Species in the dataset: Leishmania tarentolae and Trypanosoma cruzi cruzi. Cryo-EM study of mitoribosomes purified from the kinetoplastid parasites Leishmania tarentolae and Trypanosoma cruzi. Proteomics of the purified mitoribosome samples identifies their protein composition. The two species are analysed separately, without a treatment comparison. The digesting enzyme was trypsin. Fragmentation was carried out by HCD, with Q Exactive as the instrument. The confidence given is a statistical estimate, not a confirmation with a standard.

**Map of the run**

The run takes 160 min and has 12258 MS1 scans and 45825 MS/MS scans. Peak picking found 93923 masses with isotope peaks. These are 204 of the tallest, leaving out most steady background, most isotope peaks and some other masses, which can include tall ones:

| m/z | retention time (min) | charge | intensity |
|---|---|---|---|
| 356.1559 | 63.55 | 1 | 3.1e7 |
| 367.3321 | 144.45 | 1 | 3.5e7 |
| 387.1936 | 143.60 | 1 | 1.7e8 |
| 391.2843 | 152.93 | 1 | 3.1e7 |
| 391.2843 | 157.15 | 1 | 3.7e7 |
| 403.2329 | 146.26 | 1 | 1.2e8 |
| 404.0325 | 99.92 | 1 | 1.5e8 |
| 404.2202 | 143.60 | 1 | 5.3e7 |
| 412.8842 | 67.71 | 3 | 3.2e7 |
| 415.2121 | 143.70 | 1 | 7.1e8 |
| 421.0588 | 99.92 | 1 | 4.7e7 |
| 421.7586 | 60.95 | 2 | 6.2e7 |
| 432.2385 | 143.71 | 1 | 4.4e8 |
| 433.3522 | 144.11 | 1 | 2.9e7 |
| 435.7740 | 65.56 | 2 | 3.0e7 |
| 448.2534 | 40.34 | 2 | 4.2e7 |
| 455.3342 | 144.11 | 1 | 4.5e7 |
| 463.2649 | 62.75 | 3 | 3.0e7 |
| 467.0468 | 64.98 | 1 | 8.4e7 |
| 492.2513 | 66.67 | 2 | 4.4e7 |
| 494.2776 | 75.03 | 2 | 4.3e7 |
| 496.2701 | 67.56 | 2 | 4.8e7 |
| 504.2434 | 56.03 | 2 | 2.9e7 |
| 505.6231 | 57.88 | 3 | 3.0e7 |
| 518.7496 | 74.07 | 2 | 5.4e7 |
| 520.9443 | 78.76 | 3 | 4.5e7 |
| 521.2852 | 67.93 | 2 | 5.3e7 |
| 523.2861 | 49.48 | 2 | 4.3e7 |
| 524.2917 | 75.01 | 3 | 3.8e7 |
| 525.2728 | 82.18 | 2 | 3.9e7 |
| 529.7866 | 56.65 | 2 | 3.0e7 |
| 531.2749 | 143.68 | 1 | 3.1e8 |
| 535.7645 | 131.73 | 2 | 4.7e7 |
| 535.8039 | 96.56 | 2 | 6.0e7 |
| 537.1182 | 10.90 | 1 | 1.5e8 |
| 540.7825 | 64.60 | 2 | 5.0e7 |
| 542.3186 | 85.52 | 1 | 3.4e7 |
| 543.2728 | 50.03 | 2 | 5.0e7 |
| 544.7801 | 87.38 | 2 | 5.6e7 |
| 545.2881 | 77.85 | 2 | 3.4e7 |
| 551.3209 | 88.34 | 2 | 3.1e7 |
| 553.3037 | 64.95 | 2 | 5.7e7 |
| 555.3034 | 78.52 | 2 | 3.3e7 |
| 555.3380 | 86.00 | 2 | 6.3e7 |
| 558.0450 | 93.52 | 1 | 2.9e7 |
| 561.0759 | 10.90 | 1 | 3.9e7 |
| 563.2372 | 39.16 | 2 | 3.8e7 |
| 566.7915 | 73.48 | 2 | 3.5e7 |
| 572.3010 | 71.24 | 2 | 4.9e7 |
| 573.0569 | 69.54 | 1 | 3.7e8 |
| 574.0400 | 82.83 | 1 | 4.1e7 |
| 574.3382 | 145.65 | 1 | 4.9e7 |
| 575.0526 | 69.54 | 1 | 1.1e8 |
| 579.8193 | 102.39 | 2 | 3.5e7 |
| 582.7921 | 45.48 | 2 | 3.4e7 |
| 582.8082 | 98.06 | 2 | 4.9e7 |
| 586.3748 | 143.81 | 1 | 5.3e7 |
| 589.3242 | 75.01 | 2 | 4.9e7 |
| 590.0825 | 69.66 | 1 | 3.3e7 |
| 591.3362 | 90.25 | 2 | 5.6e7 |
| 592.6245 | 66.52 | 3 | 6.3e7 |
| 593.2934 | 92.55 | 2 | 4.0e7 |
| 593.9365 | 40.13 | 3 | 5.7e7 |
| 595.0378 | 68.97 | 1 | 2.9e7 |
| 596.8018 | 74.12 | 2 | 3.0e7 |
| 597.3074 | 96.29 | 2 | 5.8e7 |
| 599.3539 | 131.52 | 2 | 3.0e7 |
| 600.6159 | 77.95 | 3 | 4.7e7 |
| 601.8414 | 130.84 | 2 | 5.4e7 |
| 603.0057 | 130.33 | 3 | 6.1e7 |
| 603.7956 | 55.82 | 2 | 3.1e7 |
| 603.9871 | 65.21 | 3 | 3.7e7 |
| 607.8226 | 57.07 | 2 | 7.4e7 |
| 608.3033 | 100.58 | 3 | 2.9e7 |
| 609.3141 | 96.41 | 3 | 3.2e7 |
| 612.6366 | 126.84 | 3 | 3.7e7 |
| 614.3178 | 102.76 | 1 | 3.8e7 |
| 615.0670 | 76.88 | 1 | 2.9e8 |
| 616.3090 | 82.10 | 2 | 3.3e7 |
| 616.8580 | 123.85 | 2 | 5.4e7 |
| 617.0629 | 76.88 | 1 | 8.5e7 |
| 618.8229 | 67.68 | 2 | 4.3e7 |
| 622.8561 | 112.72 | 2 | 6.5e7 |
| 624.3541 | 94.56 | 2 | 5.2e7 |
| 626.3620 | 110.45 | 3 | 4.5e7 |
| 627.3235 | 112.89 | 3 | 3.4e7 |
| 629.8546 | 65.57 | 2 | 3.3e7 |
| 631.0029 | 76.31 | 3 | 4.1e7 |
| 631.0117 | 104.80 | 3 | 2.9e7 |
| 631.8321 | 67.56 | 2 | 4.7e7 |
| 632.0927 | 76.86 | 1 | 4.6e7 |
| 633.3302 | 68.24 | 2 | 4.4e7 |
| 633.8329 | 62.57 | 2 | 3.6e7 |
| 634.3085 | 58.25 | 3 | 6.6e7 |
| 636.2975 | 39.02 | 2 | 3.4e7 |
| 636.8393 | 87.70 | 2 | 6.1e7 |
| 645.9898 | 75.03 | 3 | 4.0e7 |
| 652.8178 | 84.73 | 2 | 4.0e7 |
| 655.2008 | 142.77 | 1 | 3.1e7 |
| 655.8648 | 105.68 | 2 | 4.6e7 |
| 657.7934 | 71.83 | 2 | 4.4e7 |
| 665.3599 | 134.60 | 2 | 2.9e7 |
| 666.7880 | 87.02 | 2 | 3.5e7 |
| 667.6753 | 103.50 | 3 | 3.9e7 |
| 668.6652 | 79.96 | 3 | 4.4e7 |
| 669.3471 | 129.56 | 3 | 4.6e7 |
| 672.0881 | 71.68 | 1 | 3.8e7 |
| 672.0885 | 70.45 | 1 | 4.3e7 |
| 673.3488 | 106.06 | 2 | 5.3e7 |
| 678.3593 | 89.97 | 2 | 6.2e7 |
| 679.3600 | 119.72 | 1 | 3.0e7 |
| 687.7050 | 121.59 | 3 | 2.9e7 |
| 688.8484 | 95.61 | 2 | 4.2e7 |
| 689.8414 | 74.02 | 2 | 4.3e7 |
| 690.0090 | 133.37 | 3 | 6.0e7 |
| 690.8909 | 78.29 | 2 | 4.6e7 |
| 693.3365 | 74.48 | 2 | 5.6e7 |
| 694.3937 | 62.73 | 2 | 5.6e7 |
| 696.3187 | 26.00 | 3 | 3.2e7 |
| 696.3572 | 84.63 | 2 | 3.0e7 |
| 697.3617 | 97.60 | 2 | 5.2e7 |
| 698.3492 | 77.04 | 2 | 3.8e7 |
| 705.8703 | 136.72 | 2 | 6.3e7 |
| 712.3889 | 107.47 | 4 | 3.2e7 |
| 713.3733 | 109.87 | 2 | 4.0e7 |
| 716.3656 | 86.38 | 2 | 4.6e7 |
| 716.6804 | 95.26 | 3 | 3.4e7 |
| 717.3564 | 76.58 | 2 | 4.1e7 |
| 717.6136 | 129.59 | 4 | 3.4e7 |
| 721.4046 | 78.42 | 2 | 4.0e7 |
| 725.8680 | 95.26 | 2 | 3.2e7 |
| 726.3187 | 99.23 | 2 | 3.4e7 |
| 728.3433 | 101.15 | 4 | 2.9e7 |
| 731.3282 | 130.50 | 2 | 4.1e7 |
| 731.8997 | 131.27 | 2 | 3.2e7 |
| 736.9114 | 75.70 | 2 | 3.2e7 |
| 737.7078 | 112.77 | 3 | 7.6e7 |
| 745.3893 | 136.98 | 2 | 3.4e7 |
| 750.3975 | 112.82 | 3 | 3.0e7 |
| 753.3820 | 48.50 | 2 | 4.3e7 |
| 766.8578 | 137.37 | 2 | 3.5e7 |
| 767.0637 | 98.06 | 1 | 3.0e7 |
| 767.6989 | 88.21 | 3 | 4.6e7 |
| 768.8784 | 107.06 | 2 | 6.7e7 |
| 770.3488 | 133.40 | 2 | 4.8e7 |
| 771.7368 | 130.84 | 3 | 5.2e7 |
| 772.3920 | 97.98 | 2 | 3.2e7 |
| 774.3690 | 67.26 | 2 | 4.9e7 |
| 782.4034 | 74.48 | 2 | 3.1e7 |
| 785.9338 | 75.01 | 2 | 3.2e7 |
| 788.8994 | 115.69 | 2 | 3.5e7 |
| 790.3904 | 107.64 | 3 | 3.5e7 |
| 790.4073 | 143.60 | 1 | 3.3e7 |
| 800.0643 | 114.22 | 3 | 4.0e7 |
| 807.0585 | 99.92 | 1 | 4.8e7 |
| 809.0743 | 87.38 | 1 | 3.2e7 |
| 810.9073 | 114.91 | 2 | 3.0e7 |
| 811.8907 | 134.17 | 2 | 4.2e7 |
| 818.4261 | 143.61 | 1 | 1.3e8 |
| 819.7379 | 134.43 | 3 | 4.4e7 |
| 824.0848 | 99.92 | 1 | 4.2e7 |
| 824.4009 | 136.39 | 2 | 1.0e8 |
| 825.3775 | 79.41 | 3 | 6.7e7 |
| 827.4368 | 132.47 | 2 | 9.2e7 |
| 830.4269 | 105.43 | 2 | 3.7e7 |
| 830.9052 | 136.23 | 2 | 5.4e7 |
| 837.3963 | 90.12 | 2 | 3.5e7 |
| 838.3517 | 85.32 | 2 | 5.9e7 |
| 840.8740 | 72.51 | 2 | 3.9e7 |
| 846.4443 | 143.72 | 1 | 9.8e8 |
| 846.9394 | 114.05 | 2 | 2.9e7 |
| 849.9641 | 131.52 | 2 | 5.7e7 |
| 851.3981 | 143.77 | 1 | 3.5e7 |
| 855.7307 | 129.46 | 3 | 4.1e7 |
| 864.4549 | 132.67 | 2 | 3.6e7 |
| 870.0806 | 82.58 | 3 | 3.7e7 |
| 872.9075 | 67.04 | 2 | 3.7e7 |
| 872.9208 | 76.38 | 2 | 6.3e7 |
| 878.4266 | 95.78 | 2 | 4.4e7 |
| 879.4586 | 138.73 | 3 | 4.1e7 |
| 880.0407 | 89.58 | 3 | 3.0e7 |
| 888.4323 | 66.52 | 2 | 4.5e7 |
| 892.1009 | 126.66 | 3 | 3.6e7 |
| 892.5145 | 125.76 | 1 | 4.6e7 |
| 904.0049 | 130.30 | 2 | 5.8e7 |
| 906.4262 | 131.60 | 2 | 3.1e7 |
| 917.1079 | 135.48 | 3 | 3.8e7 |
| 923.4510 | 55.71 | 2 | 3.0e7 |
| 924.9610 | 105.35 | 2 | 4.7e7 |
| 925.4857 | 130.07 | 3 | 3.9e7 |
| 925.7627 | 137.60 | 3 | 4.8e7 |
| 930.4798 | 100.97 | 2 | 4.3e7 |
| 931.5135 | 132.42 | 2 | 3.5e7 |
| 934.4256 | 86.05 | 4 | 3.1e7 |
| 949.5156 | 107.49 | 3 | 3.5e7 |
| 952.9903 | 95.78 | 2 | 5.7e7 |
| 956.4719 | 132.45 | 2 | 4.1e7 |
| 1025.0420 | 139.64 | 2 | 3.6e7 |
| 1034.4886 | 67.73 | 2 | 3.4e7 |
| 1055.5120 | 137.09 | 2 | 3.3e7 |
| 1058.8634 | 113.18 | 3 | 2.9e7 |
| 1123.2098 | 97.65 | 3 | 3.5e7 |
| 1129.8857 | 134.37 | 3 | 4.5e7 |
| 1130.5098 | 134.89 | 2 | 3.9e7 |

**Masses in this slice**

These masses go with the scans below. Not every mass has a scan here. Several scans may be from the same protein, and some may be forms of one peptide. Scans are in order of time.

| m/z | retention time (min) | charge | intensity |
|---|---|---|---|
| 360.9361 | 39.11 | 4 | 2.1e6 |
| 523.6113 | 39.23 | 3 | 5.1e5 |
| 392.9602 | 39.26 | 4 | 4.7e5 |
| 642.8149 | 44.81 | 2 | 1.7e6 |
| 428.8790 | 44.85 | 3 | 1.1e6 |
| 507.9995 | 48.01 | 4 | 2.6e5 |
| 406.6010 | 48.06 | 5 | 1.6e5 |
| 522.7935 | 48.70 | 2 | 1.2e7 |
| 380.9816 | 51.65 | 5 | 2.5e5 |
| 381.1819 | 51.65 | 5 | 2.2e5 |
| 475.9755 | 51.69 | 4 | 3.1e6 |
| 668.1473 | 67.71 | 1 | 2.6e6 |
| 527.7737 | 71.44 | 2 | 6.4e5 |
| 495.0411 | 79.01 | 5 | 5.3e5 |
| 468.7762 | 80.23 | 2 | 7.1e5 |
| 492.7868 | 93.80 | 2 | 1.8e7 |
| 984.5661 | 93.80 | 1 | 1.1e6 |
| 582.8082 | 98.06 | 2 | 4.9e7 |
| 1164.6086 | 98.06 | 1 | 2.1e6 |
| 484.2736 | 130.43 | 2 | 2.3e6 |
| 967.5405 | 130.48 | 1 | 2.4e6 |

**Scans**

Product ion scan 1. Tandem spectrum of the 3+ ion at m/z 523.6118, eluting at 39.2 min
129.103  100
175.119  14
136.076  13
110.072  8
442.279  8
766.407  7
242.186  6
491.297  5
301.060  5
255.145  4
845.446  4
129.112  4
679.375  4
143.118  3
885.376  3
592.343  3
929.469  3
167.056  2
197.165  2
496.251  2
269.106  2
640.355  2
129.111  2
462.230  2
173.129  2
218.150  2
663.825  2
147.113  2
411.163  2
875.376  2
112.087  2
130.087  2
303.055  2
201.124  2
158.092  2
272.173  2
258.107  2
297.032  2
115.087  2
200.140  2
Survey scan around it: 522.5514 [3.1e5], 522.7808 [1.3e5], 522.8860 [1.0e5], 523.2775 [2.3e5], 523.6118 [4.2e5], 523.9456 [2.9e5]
Matched peaks: 110.072 = imm H, 112.087 = imm R-NH3, 129.112 = imm R, 136.076 = imm Y, 158.092 = y1-NH3, 175.119 = y1, 491.297 = y4, 592.343 = y5, 640.355 = b5, 679.375 = y6, 766.407 = y7, 929.469 = y8
Possible peptides:
1) KFHNLYSSTSTKR, 0.99

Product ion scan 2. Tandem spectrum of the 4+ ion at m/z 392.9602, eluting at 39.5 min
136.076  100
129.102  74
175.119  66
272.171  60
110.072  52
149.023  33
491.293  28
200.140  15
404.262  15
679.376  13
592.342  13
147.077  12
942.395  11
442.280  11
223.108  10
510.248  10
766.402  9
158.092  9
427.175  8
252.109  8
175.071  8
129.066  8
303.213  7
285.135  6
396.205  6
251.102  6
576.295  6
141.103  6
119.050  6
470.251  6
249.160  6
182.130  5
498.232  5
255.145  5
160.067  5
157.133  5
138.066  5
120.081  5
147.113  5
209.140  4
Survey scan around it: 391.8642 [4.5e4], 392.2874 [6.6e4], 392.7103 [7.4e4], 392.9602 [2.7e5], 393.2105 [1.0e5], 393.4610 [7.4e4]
Same neutral mass as scan 1, in a different charge state and at about the same time. Recurring here: that scan's y1, y4, y5, y6 and y7.
Matched peaks: 110.072 = imm H, 120.081 = imm F, 136.076 = imm Y, 147.077 = int SS-CO, 158.092 = y1-NH3, 175.071 = int SS, 175.119 = y1, 223.108 = int YS-CO, 251.102 = int YS, 252.109 = int HN, 285.135 = int FH, 303.213 = y2, 396.205 = b3-NH3, 404.262 = y3, 491.293 = y4, 510.248 = b4-NH3, 592.342 = y5, 679.376 = y6, 766.402 = y7
Possible peptides:
1) KFHNLYSSTSTKR, 0.99

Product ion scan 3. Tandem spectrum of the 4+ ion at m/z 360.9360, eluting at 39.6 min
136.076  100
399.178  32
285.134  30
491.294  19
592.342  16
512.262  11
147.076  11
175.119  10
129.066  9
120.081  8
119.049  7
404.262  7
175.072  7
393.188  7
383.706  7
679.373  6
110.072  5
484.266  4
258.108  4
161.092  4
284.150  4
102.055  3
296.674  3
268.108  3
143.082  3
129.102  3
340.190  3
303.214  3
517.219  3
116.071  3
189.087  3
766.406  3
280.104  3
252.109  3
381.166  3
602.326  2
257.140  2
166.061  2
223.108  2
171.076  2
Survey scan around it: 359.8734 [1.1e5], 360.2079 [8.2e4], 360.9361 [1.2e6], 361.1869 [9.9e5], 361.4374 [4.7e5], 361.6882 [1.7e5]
Relative to scan 2, this peptide measures about 128.10 Da lighter. Shared peaks include that scan's y1, y2, y3, y4, y5, y6 and y7.
Matched peaks: 110.072 = imm H, 120.081 = imm F, 136.076 = imm Y, 147.076 = int SS-CO, 161.092 = int ST-CO, 171.076 = int ST-H2O, 175.072 = int SS, 175.119 = y1, 189.087 = int ST, 252.109 = int HN, 257.140 = a2, 285.134 = b2, 296.674 = y5^2, 303.214 = y2, 340.190 = y6^2, 381.166 = b3-H2O, 383.706 = y7^2, 399.178 = b3, 404.262 = y3, 484.266 = a4, 491.294 = y4, 512.262 = b4, 592.342 = y5, 679.373 = y6, 766.406 = y7
Possible peptides:
1) FHNLYSSTSTKR, 0.99

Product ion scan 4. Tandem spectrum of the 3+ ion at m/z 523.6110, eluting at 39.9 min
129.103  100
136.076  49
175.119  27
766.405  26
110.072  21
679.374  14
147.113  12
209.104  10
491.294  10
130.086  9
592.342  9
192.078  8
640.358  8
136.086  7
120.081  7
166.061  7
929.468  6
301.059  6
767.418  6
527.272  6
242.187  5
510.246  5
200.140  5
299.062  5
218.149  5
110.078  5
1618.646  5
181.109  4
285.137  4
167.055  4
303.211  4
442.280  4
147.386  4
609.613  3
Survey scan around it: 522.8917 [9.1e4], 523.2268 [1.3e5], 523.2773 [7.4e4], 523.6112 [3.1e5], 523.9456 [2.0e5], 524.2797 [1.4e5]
Same neutral mass as scan 2, at another charge and at about the same time. Shared peaks include that scan's y1, y2, y4, y5, y6 and y7.
Matched peaks: 110.072 = imm H, 120.081 = imm F, 136.076 = imm Y, 175.119 = y1, 303.211 = y2, 491.294 = y4, 510.246 = b4-NH3, 527.272 = b4, 592.342 = y5, 640.358 = b5, 679.374 = y6, 766.405 = y7, 929.468 = y8
Possible peptides:
1) KFHNLYSSTSTKR, 0.99

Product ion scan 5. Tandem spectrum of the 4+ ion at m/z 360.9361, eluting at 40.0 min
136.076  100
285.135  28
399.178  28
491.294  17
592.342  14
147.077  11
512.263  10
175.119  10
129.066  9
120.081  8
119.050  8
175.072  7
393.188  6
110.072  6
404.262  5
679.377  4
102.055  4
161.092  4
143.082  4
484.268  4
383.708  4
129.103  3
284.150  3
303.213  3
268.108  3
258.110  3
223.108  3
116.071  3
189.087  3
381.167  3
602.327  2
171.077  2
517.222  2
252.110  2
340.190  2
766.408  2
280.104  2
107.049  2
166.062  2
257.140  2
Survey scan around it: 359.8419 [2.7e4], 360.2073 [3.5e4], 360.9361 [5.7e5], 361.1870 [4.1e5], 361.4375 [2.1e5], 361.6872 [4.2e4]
Same precursor as scan 3 and at about the same time. The peaks in common include scan 3's y2, y3, y4, y5, y6, y6^2, y7 and y7^2.
Matched peaks: 110.072 = imm H, 120.081 = imm F, 136.076 = imm Y, 147.077 = int SS-CO, 161.092 = int ST-CO, 171.077 = int ST-H2O, 175.072 = int SS, 175.119 = y1, 189.087 = int ST, 252.110 = int HN, 257.140 = a2, 285.135 = b2, 303.213 = y2, 340.190 = y6^2, 381.167 = b3-H2O, 383.708 = y7^2, 399.178 = b3, 404.262 = y3, 484.268 = a4, 491.294 = y4, 512.263 = b4, 592.342 = y5, 679.377 = y6, 766.408 = y7
Possible peptides:
1) FHNLYSSTSTKR, 0.99

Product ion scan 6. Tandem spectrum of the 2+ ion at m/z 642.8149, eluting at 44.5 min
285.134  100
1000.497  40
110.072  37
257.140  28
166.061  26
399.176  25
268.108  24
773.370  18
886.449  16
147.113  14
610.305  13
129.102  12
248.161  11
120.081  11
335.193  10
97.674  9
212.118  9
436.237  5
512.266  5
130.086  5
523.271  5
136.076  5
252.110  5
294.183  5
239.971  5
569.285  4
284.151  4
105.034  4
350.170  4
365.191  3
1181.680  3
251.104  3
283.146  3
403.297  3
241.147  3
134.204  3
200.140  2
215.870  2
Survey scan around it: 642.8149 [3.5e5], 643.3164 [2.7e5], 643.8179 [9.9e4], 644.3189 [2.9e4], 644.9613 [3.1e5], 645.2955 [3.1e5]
Compared with scan 3, the neutral mass is about 156.10 Da lighter. Recurring here: scan 3's b2, b3 and b4. Shifted by that mass: that scan's y2 to 147.113 (y1 here), y3 to 248.161 (y2 here), y4 to 335.193 (y3 here), y5 to 436.237 (y4 here), y6 to 523.271 (y5 here).
Matched peaks: 110.072 = imm H, 120.081 = imm F, 129.102 = y1-H2O, 130.086 = y1-NH3, 136.076 = imm Y, 147.113 = y1, 248.161 = y2, 251.104 = int YS, 252.110 = int HN, 257.140 = a2, 285.134 = b2, 335.193 = y3, 365.191 = int HNL, 399.176 = b3, 436.237 = y4, 512.266 = b4, 523.271 = y5, 569.285 = y10^2, 610.305 = y6, 773.370 = y7, 886.449 = y8, 1000.497 = y9
Possible peptides:
1) FHNLYSSTSTK, 0.99

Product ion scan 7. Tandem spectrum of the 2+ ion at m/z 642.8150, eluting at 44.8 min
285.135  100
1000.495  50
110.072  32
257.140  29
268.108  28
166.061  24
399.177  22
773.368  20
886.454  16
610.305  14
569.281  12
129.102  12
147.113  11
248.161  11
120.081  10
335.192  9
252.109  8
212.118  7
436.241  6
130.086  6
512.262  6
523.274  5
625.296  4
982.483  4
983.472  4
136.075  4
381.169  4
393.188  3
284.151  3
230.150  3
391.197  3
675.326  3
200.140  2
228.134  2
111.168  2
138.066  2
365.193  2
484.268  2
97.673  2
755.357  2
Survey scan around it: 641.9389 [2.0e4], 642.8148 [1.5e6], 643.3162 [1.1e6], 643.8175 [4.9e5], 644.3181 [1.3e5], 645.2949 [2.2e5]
Same precursor as scan 6 and at about the same time. Recurring here: scan 6's y3, y4, y5, y6, y7, y8, y9 and y10^2.
Matched peaks: 110.072 = imm H, 120.081 = imm F, 129.102 = y1-H2O, 130.086 = y1-NH3, 136.075 = imm Y, 147.113 = y1, 200.140 = int NL-CO, 228.134 = int NL, 230.150 = y2-H2O, 248.161 = y2, 252.109 = int HN, 257.140 = a2, 285.135 = b2, 335.192 = y3, 365.193 = int HNL, 381.169 = b3-H2O, 391.197 = int NLY, 399.177 = b3, 436.241 = y4, 484.268 = a4, 512.262 = b4, 523.274 = y5, 569.281 = y10^2, 610.305 = y6, 675.326 = b5, 755.357 = y7-H2O, 773.368 = y7, 886.454 = y8, 982.483 = y9-H2O, 983.472 = y9-NH3, 1000.495 = y9
Possible peptides:
1) FHNLYSSTSTK, 0.99

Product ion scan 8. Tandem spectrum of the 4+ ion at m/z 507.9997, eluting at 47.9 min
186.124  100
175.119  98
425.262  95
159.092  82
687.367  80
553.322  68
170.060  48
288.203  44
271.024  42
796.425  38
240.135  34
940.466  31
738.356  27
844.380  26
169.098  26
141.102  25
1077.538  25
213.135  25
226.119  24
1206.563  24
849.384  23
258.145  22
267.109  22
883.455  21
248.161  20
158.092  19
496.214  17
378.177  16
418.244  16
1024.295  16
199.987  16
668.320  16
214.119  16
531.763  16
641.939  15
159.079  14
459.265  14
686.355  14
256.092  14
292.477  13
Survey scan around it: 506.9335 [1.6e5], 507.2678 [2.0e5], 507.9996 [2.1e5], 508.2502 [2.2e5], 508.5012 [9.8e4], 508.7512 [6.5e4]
Matched peaks: 158.092 = y1-NH3, 159.092 = imm W, 175.119 = y1, 186.124 = int NV-CO, 213.135 = y3^2, 214.119 = int NV, 226.119 = b2-NH3, 267.109 = int HE, 288.203 = y2, 425.262 = y3, 553.322 = y4, 686.355 = b7, 796.425 = y6, 844.380 = y15^2, 883.455 = y7, 940.466 = y8, 1077.538 = y9, 1206.563 = y10
Possible peptides:
1) KNVDSAAHEHGSGWQHLR, 0.99

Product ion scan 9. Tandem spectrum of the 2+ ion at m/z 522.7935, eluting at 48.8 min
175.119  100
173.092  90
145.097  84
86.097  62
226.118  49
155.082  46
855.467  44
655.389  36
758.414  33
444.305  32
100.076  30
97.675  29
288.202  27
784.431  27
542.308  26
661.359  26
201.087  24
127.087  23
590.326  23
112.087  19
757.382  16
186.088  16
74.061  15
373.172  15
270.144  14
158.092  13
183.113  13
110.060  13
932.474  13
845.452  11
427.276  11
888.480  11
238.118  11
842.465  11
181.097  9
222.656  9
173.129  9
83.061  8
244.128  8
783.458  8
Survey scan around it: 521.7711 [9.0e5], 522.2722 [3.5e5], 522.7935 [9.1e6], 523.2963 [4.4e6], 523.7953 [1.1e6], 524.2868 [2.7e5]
Matched peaks: 74.061 = imm T, 86.097 = imm L/I, 112.087 = imm R-NH3, 145.097 = a2, 155.082 = b2-H2O, 158.092 = y1-NH3, 173.092 = b2, 175.119 = y1, 201.087 = int AE, 226.118 = b3-H2O, 244.128 = b3, 288.202 = y2, 373.172 = b4, 427.276 = y3-NH3, 444.305 = y3, 542.308 = y4-NH3, 655.389 = y5-NH3, 757.382 = b7, 784.431 = y6-NH3, 855.467 = y7-NH3
Possible peptides:
1) ATAELDRLR, 0.99
Probably mixed in: LSSPATLNSR (2+), giving 590.326 = y5, 661.359 = y6, 758.414 = y7, 845.452 = y8, 932.474 = y9

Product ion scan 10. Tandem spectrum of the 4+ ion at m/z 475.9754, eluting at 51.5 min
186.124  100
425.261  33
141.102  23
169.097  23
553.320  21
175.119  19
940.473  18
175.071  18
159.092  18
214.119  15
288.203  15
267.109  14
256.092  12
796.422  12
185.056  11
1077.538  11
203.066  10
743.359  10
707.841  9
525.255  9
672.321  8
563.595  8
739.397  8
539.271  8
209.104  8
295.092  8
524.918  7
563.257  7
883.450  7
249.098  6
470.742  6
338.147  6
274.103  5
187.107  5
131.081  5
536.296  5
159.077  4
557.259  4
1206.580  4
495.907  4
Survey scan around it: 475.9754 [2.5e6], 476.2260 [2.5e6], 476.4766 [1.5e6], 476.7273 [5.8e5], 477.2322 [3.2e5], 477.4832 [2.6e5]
Against scan 8, this peptide measures about 128.10 Da lighter. Recurring here: that scan's y2, y3, y4, y6, y7, y8, y9 and y10.
Matched peaks: 131.081 = int SA-CO, 159.077 = int SA, 159.092 = imm W, 175.071 = int DS-CO, 175.119 = y1, 185.056 = int DS-H2O, 186.124 = a2, 203.066 = int DS, 209.104 = int AH, 214.119 = b2, 249.098 = int HE-H2O, 256.092 = int DSA-H2O, 267.109 = int HE, 274.103 = int DSA, 288.203 = y2, 338.147 = int AHE, 425.261 = y3, 470.742 = y8^2, 495.907 = y13^3, 524.918 = y14^3, 525.255 = y14^3 isotope, 536.296 = y4-NH3, 539.271 = y9^2, 553.320 = y4, 563.257 = y15^3, 563.595 = y15^3 isotope, 672.321 = y11^2, 707.841 = y12^2, 739.397 = y5, 743.359 = y13^2, 796.422 = y6, 883.450 = y7, 940.473 = y8, 1077.538 = y9, 1206.580 = y10
Possible peptides:
1) NVDSAAHEHGSGWQHLR, 0.99

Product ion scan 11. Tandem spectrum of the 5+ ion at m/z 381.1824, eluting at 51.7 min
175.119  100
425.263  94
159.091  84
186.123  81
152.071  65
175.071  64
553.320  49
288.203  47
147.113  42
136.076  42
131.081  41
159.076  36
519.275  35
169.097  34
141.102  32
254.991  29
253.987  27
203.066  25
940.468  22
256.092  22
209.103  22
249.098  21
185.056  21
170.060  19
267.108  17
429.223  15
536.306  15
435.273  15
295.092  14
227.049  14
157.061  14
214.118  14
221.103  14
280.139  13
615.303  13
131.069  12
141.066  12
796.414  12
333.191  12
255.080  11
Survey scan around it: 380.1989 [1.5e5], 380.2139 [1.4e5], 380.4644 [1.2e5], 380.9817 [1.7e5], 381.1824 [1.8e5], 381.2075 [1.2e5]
Matched peaks: 159.091 = imm W, 175.119 = y1, 186.123 = a2, 214.118 = b2, 280.139 = int AAH, 288.203 = y2, 425.263 = y3, 553.320 = y4, 796.414 = y6, 940.468 = y8
Possible peptides:
1) NVDSAAHEHGSGWQHLR at M+1, 0.90

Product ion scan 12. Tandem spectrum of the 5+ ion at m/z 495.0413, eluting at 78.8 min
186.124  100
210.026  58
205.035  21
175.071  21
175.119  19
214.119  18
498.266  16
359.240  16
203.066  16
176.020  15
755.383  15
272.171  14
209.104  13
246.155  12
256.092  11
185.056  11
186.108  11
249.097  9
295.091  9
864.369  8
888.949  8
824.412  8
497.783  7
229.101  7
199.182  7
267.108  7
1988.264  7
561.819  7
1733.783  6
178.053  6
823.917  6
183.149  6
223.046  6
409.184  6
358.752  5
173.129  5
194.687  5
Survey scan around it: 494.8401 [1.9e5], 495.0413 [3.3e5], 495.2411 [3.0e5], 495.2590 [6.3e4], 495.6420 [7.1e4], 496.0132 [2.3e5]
Matched peaks: 175.119 = y1, 186.124 = a2, 214.119 = b2, 246.155 = y2, 359.240 = y3, 409.184 = int AAHE, 497.783 = y8^2, 561.819 = y9^2, 755.383 = y13^2, 823.917 = y14^2, 824.412 = y14^2 isotope
Possible peptides:
1) NVDSAAHEHGSGWQHLRNDLAR at M+1, 0.90

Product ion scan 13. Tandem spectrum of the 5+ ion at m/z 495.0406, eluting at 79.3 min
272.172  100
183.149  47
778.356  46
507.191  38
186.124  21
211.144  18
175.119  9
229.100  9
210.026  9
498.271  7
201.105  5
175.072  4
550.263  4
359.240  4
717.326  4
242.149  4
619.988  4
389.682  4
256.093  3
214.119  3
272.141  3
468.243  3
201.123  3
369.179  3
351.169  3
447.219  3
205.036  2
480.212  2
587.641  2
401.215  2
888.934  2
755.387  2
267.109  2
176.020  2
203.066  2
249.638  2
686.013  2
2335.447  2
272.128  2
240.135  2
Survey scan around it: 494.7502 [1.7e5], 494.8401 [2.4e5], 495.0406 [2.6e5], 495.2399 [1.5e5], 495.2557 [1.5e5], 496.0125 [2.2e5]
Matched peaks: 175.119 = y1, 186.124 = a2, 214.119 = b2, 359.240 = y3, 755.387 = y13^2
Possible peptides:
1) NVDSAAHEHGSGWQHLRNDLAR at M+1, 0.55
2) other, 0.45

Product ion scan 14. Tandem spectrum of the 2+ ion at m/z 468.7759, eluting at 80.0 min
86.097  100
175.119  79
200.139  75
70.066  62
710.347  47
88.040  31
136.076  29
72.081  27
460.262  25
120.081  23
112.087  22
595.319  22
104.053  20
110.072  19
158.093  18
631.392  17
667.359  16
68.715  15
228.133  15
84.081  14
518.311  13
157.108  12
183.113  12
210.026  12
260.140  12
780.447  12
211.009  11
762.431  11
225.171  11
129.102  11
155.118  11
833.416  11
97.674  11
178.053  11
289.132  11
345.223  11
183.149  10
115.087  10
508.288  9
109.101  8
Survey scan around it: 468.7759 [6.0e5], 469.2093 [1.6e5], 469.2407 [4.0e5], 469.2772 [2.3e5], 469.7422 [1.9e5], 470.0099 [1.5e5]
Matched peaks: 86.097 = imm L/I, 104.053 = imm M, 112.087 = imm R-NH3, 120.081 = imm F, 157.108 = y1-H2O, 158.093 = y1-NH3, 175.119 = y1, 289.132 = y2-NH3, 460.262 = p-NH3^2, 518.311 = b4, 631.392 = b5, 667.359 = y5, 762.431 = b6, 780.447 = y6
Possible peptides:
1) RITFLMR, 0.99
Probably mixed in: NLDSYLGR (2+), giving 228.133 = b2, 345.223 = y3, 508.288 = y4, 595.319 = y5, 710.347 = y6

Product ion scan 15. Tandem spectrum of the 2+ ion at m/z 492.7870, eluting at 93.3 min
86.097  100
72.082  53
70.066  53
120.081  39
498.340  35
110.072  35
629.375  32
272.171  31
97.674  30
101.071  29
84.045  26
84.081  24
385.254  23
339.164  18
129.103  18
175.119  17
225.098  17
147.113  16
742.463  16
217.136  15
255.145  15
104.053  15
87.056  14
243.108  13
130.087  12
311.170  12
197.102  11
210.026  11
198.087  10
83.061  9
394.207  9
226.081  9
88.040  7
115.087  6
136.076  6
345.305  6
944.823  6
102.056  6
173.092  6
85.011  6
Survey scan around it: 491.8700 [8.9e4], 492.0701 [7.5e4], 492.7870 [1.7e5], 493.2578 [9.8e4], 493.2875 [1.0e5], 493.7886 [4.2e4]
Matched peaks: 70.066 = imm P, 84.045 = imm Q-NH3, 86.097 = imm L/I, 87.056 = imm N, 101.071 = a1, 104.053 = imm M, 175.119 = y1, 225.098 = b2-H2O, 226.081 = b2-NH3, 243.108 = b2, 255.145 = y2-NH3, 272.171 = y2, 339.164 = b3-NH3, 385.254 = y3, 498.340 = y4, 629.375 = y5, 742.463 = y6
Possible peptides:
1) QNLMLLPR, 0.99

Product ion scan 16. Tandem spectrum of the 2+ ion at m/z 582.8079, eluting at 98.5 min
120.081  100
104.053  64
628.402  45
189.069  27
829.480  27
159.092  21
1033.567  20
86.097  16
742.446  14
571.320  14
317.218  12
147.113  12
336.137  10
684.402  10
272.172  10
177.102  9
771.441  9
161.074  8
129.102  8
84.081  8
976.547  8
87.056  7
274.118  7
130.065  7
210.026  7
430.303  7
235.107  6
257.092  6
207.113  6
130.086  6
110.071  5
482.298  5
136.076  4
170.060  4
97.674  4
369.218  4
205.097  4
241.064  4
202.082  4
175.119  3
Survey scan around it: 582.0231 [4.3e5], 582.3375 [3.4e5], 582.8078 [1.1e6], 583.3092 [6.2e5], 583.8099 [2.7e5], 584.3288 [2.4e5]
Matched peaks: 84.081 = imm K-NH3, 86.097 = imm L/I, 87.056 = imm N, 104.053 = imm M, 120.081 = imm F, 129.102 = y1-H2O, 130.086 = y1-NH3, 147.113 = y1, 161.074 = a2, 177.102 = int GF-CO, 189.069 = b2, 202.082 = int SN, 205.097 = int GF, 207.113 = int FS-CO, 235.107 = int FS, 317.218 = y3, 336.137 = b3, 430.303 = y4, 482.298 = int PTLGI, 628.402 = y6, 742.446 = y7, 829.480 = y8, 976.547 = y9, 1033.567 = y10
Possible peptides:
1) MGFSNPTLGIK, 0.99

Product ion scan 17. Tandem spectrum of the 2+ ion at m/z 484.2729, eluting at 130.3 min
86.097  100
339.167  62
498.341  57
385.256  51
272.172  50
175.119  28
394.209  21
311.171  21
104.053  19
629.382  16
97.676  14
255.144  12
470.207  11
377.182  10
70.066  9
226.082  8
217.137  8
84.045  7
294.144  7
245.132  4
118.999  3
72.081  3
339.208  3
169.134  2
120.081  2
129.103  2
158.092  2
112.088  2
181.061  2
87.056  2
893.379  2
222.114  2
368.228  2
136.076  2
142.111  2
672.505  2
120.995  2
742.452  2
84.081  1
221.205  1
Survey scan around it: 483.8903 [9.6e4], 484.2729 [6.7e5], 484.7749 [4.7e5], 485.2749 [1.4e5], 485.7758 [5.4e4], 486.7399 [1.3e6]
Compared with scan 15, the neutral mass is about 17.03 Da lighter. Recurring here: that scan's y1, y2, y3, y4 and y5. Moved by the same mass: that scan's b2 to 226.082.
Matched peaks: 70.066 = imm P, 84.045 = a1, 86.097 = imm L/I, 87.056 = imm N, 104.053 = imm M, 112.088 = imm R-NH3, 158.092 = y1-NH3, 175.119 = y1, 217.137 = int LM-CO, 226.082 = b2, 245.132 = int LM, 255.144 = y2-NH3, 272.172 = y2, 311.171 = a3, 339.167 = b3, 368.228 = y3-NH3, 385.256 = y3, 470.207 = b4, 498.341 = y4, 629.382 = y5
Possible peptides:
1) [-17.0265]-QNLMLLPR, 0.99

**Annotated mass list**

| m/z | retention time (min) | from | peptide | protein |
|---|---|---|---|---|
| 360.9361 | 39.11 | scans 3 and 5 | FHNLYSSTSTKR | Mitochondrial ribosomal protein S18 (A0A640KWC9) |
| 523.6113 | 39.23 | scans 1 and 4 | KFHNLYSSTSTKR | Mitochondrial ribosomal protein S18 (A0A640KWC9) |
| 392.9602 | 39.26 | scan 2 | KFHNLYSSTSTKR | Mitochondrial ribosomal protein S18 (A0A640KWC9) |
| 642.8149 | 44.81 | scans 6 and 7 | FHNLYSSTSTK | Mitochondrial ribosomal protein S18 (A0A640KWC9) |
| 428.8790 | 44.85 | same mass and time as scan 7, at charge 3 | FHNLYSSTSTK | Mitochondrial ribosomal protein S18 (A0A640KWC9) |
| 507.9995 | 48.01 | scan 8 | KNVDSAAHEHGSGWQHLR | Uncharacterized protein (A0A640L0U1) |
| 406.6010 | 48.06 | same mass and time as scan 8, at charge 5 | KNVDSAAHEHGSGWQHLR | Uncharacterized protein (A0A640L0U1) |
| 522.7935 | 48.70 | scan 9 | ATAELDRLR | Uncharacterized protein (A0A640L0U1) |
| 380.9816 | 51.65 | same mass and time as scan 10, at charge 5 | NVDSAAHEHGSGWQHLR | Uncharacterized protein (A0A640L0U1) |
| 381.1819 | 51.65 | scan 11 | NVDSAAHEHGSGWQHLR at M+1 | Uncharacterized protein (A0A640L0U1) |
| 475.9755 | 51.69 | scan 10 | NVDSAAHEHGSGWQHLR | Uncharacterized protein (A0A640L0U1) |
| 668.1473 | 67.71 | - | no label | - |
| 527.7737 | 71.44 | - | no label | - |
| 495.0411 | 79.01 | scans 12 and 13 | NVDSAAHEHGSGWQHLRNDLAR at M+1 | Uncharacterized protein (A0A640L0U1) |
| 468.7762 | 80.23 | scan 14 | RITFLMR | Uncharacterized protein (A0A640L0U1) |
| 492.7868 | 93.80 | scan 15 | QNLMLLPR | Uncharacterized protein (A0A640L0U1) |
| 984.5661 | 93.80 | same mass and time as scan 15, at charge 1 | QNLMLLPR | Uncharacterized protein (A0A640L0U1) |
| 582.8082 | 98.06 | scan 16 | MGFSNPTLGIK | Mitochondrial ribosomal protein S18 (A0A640KWC9) |
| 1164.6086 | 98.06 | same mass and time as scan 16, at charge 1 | MGFSNPTLGIK | Mitochondrial ribosomal protein S18 (A0A640KWC9) |
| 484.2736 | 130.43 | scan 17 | [-17.0265]-QNLMLLPR | Uncharacterized protein (A0A640L0U1) |
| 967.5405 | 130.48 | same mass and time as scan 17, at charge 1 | [-17.0265]-QNLMLLPR | Uncharacterized protein (A0A640L0U1) |

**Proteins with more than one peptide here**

- Scans 1, 2, 3, 4, 5, 6, 7 and 16: 4 peptides of Mitochondrial ribosomal protein S18 (LtaPh_3623400, A0A640KWC9). These scans cover residues 300-323 of its 325 residues.
- Scans 8, 9, 10, 11, 12, 14, 15 and 17: 6 peptides of Uncharacterized protein (LtaPh_3633600, A0A640L0U1). These scans cover residues 13-21, 38-44 and 64-94 of its 194 residues. Scan 13 may belong here too.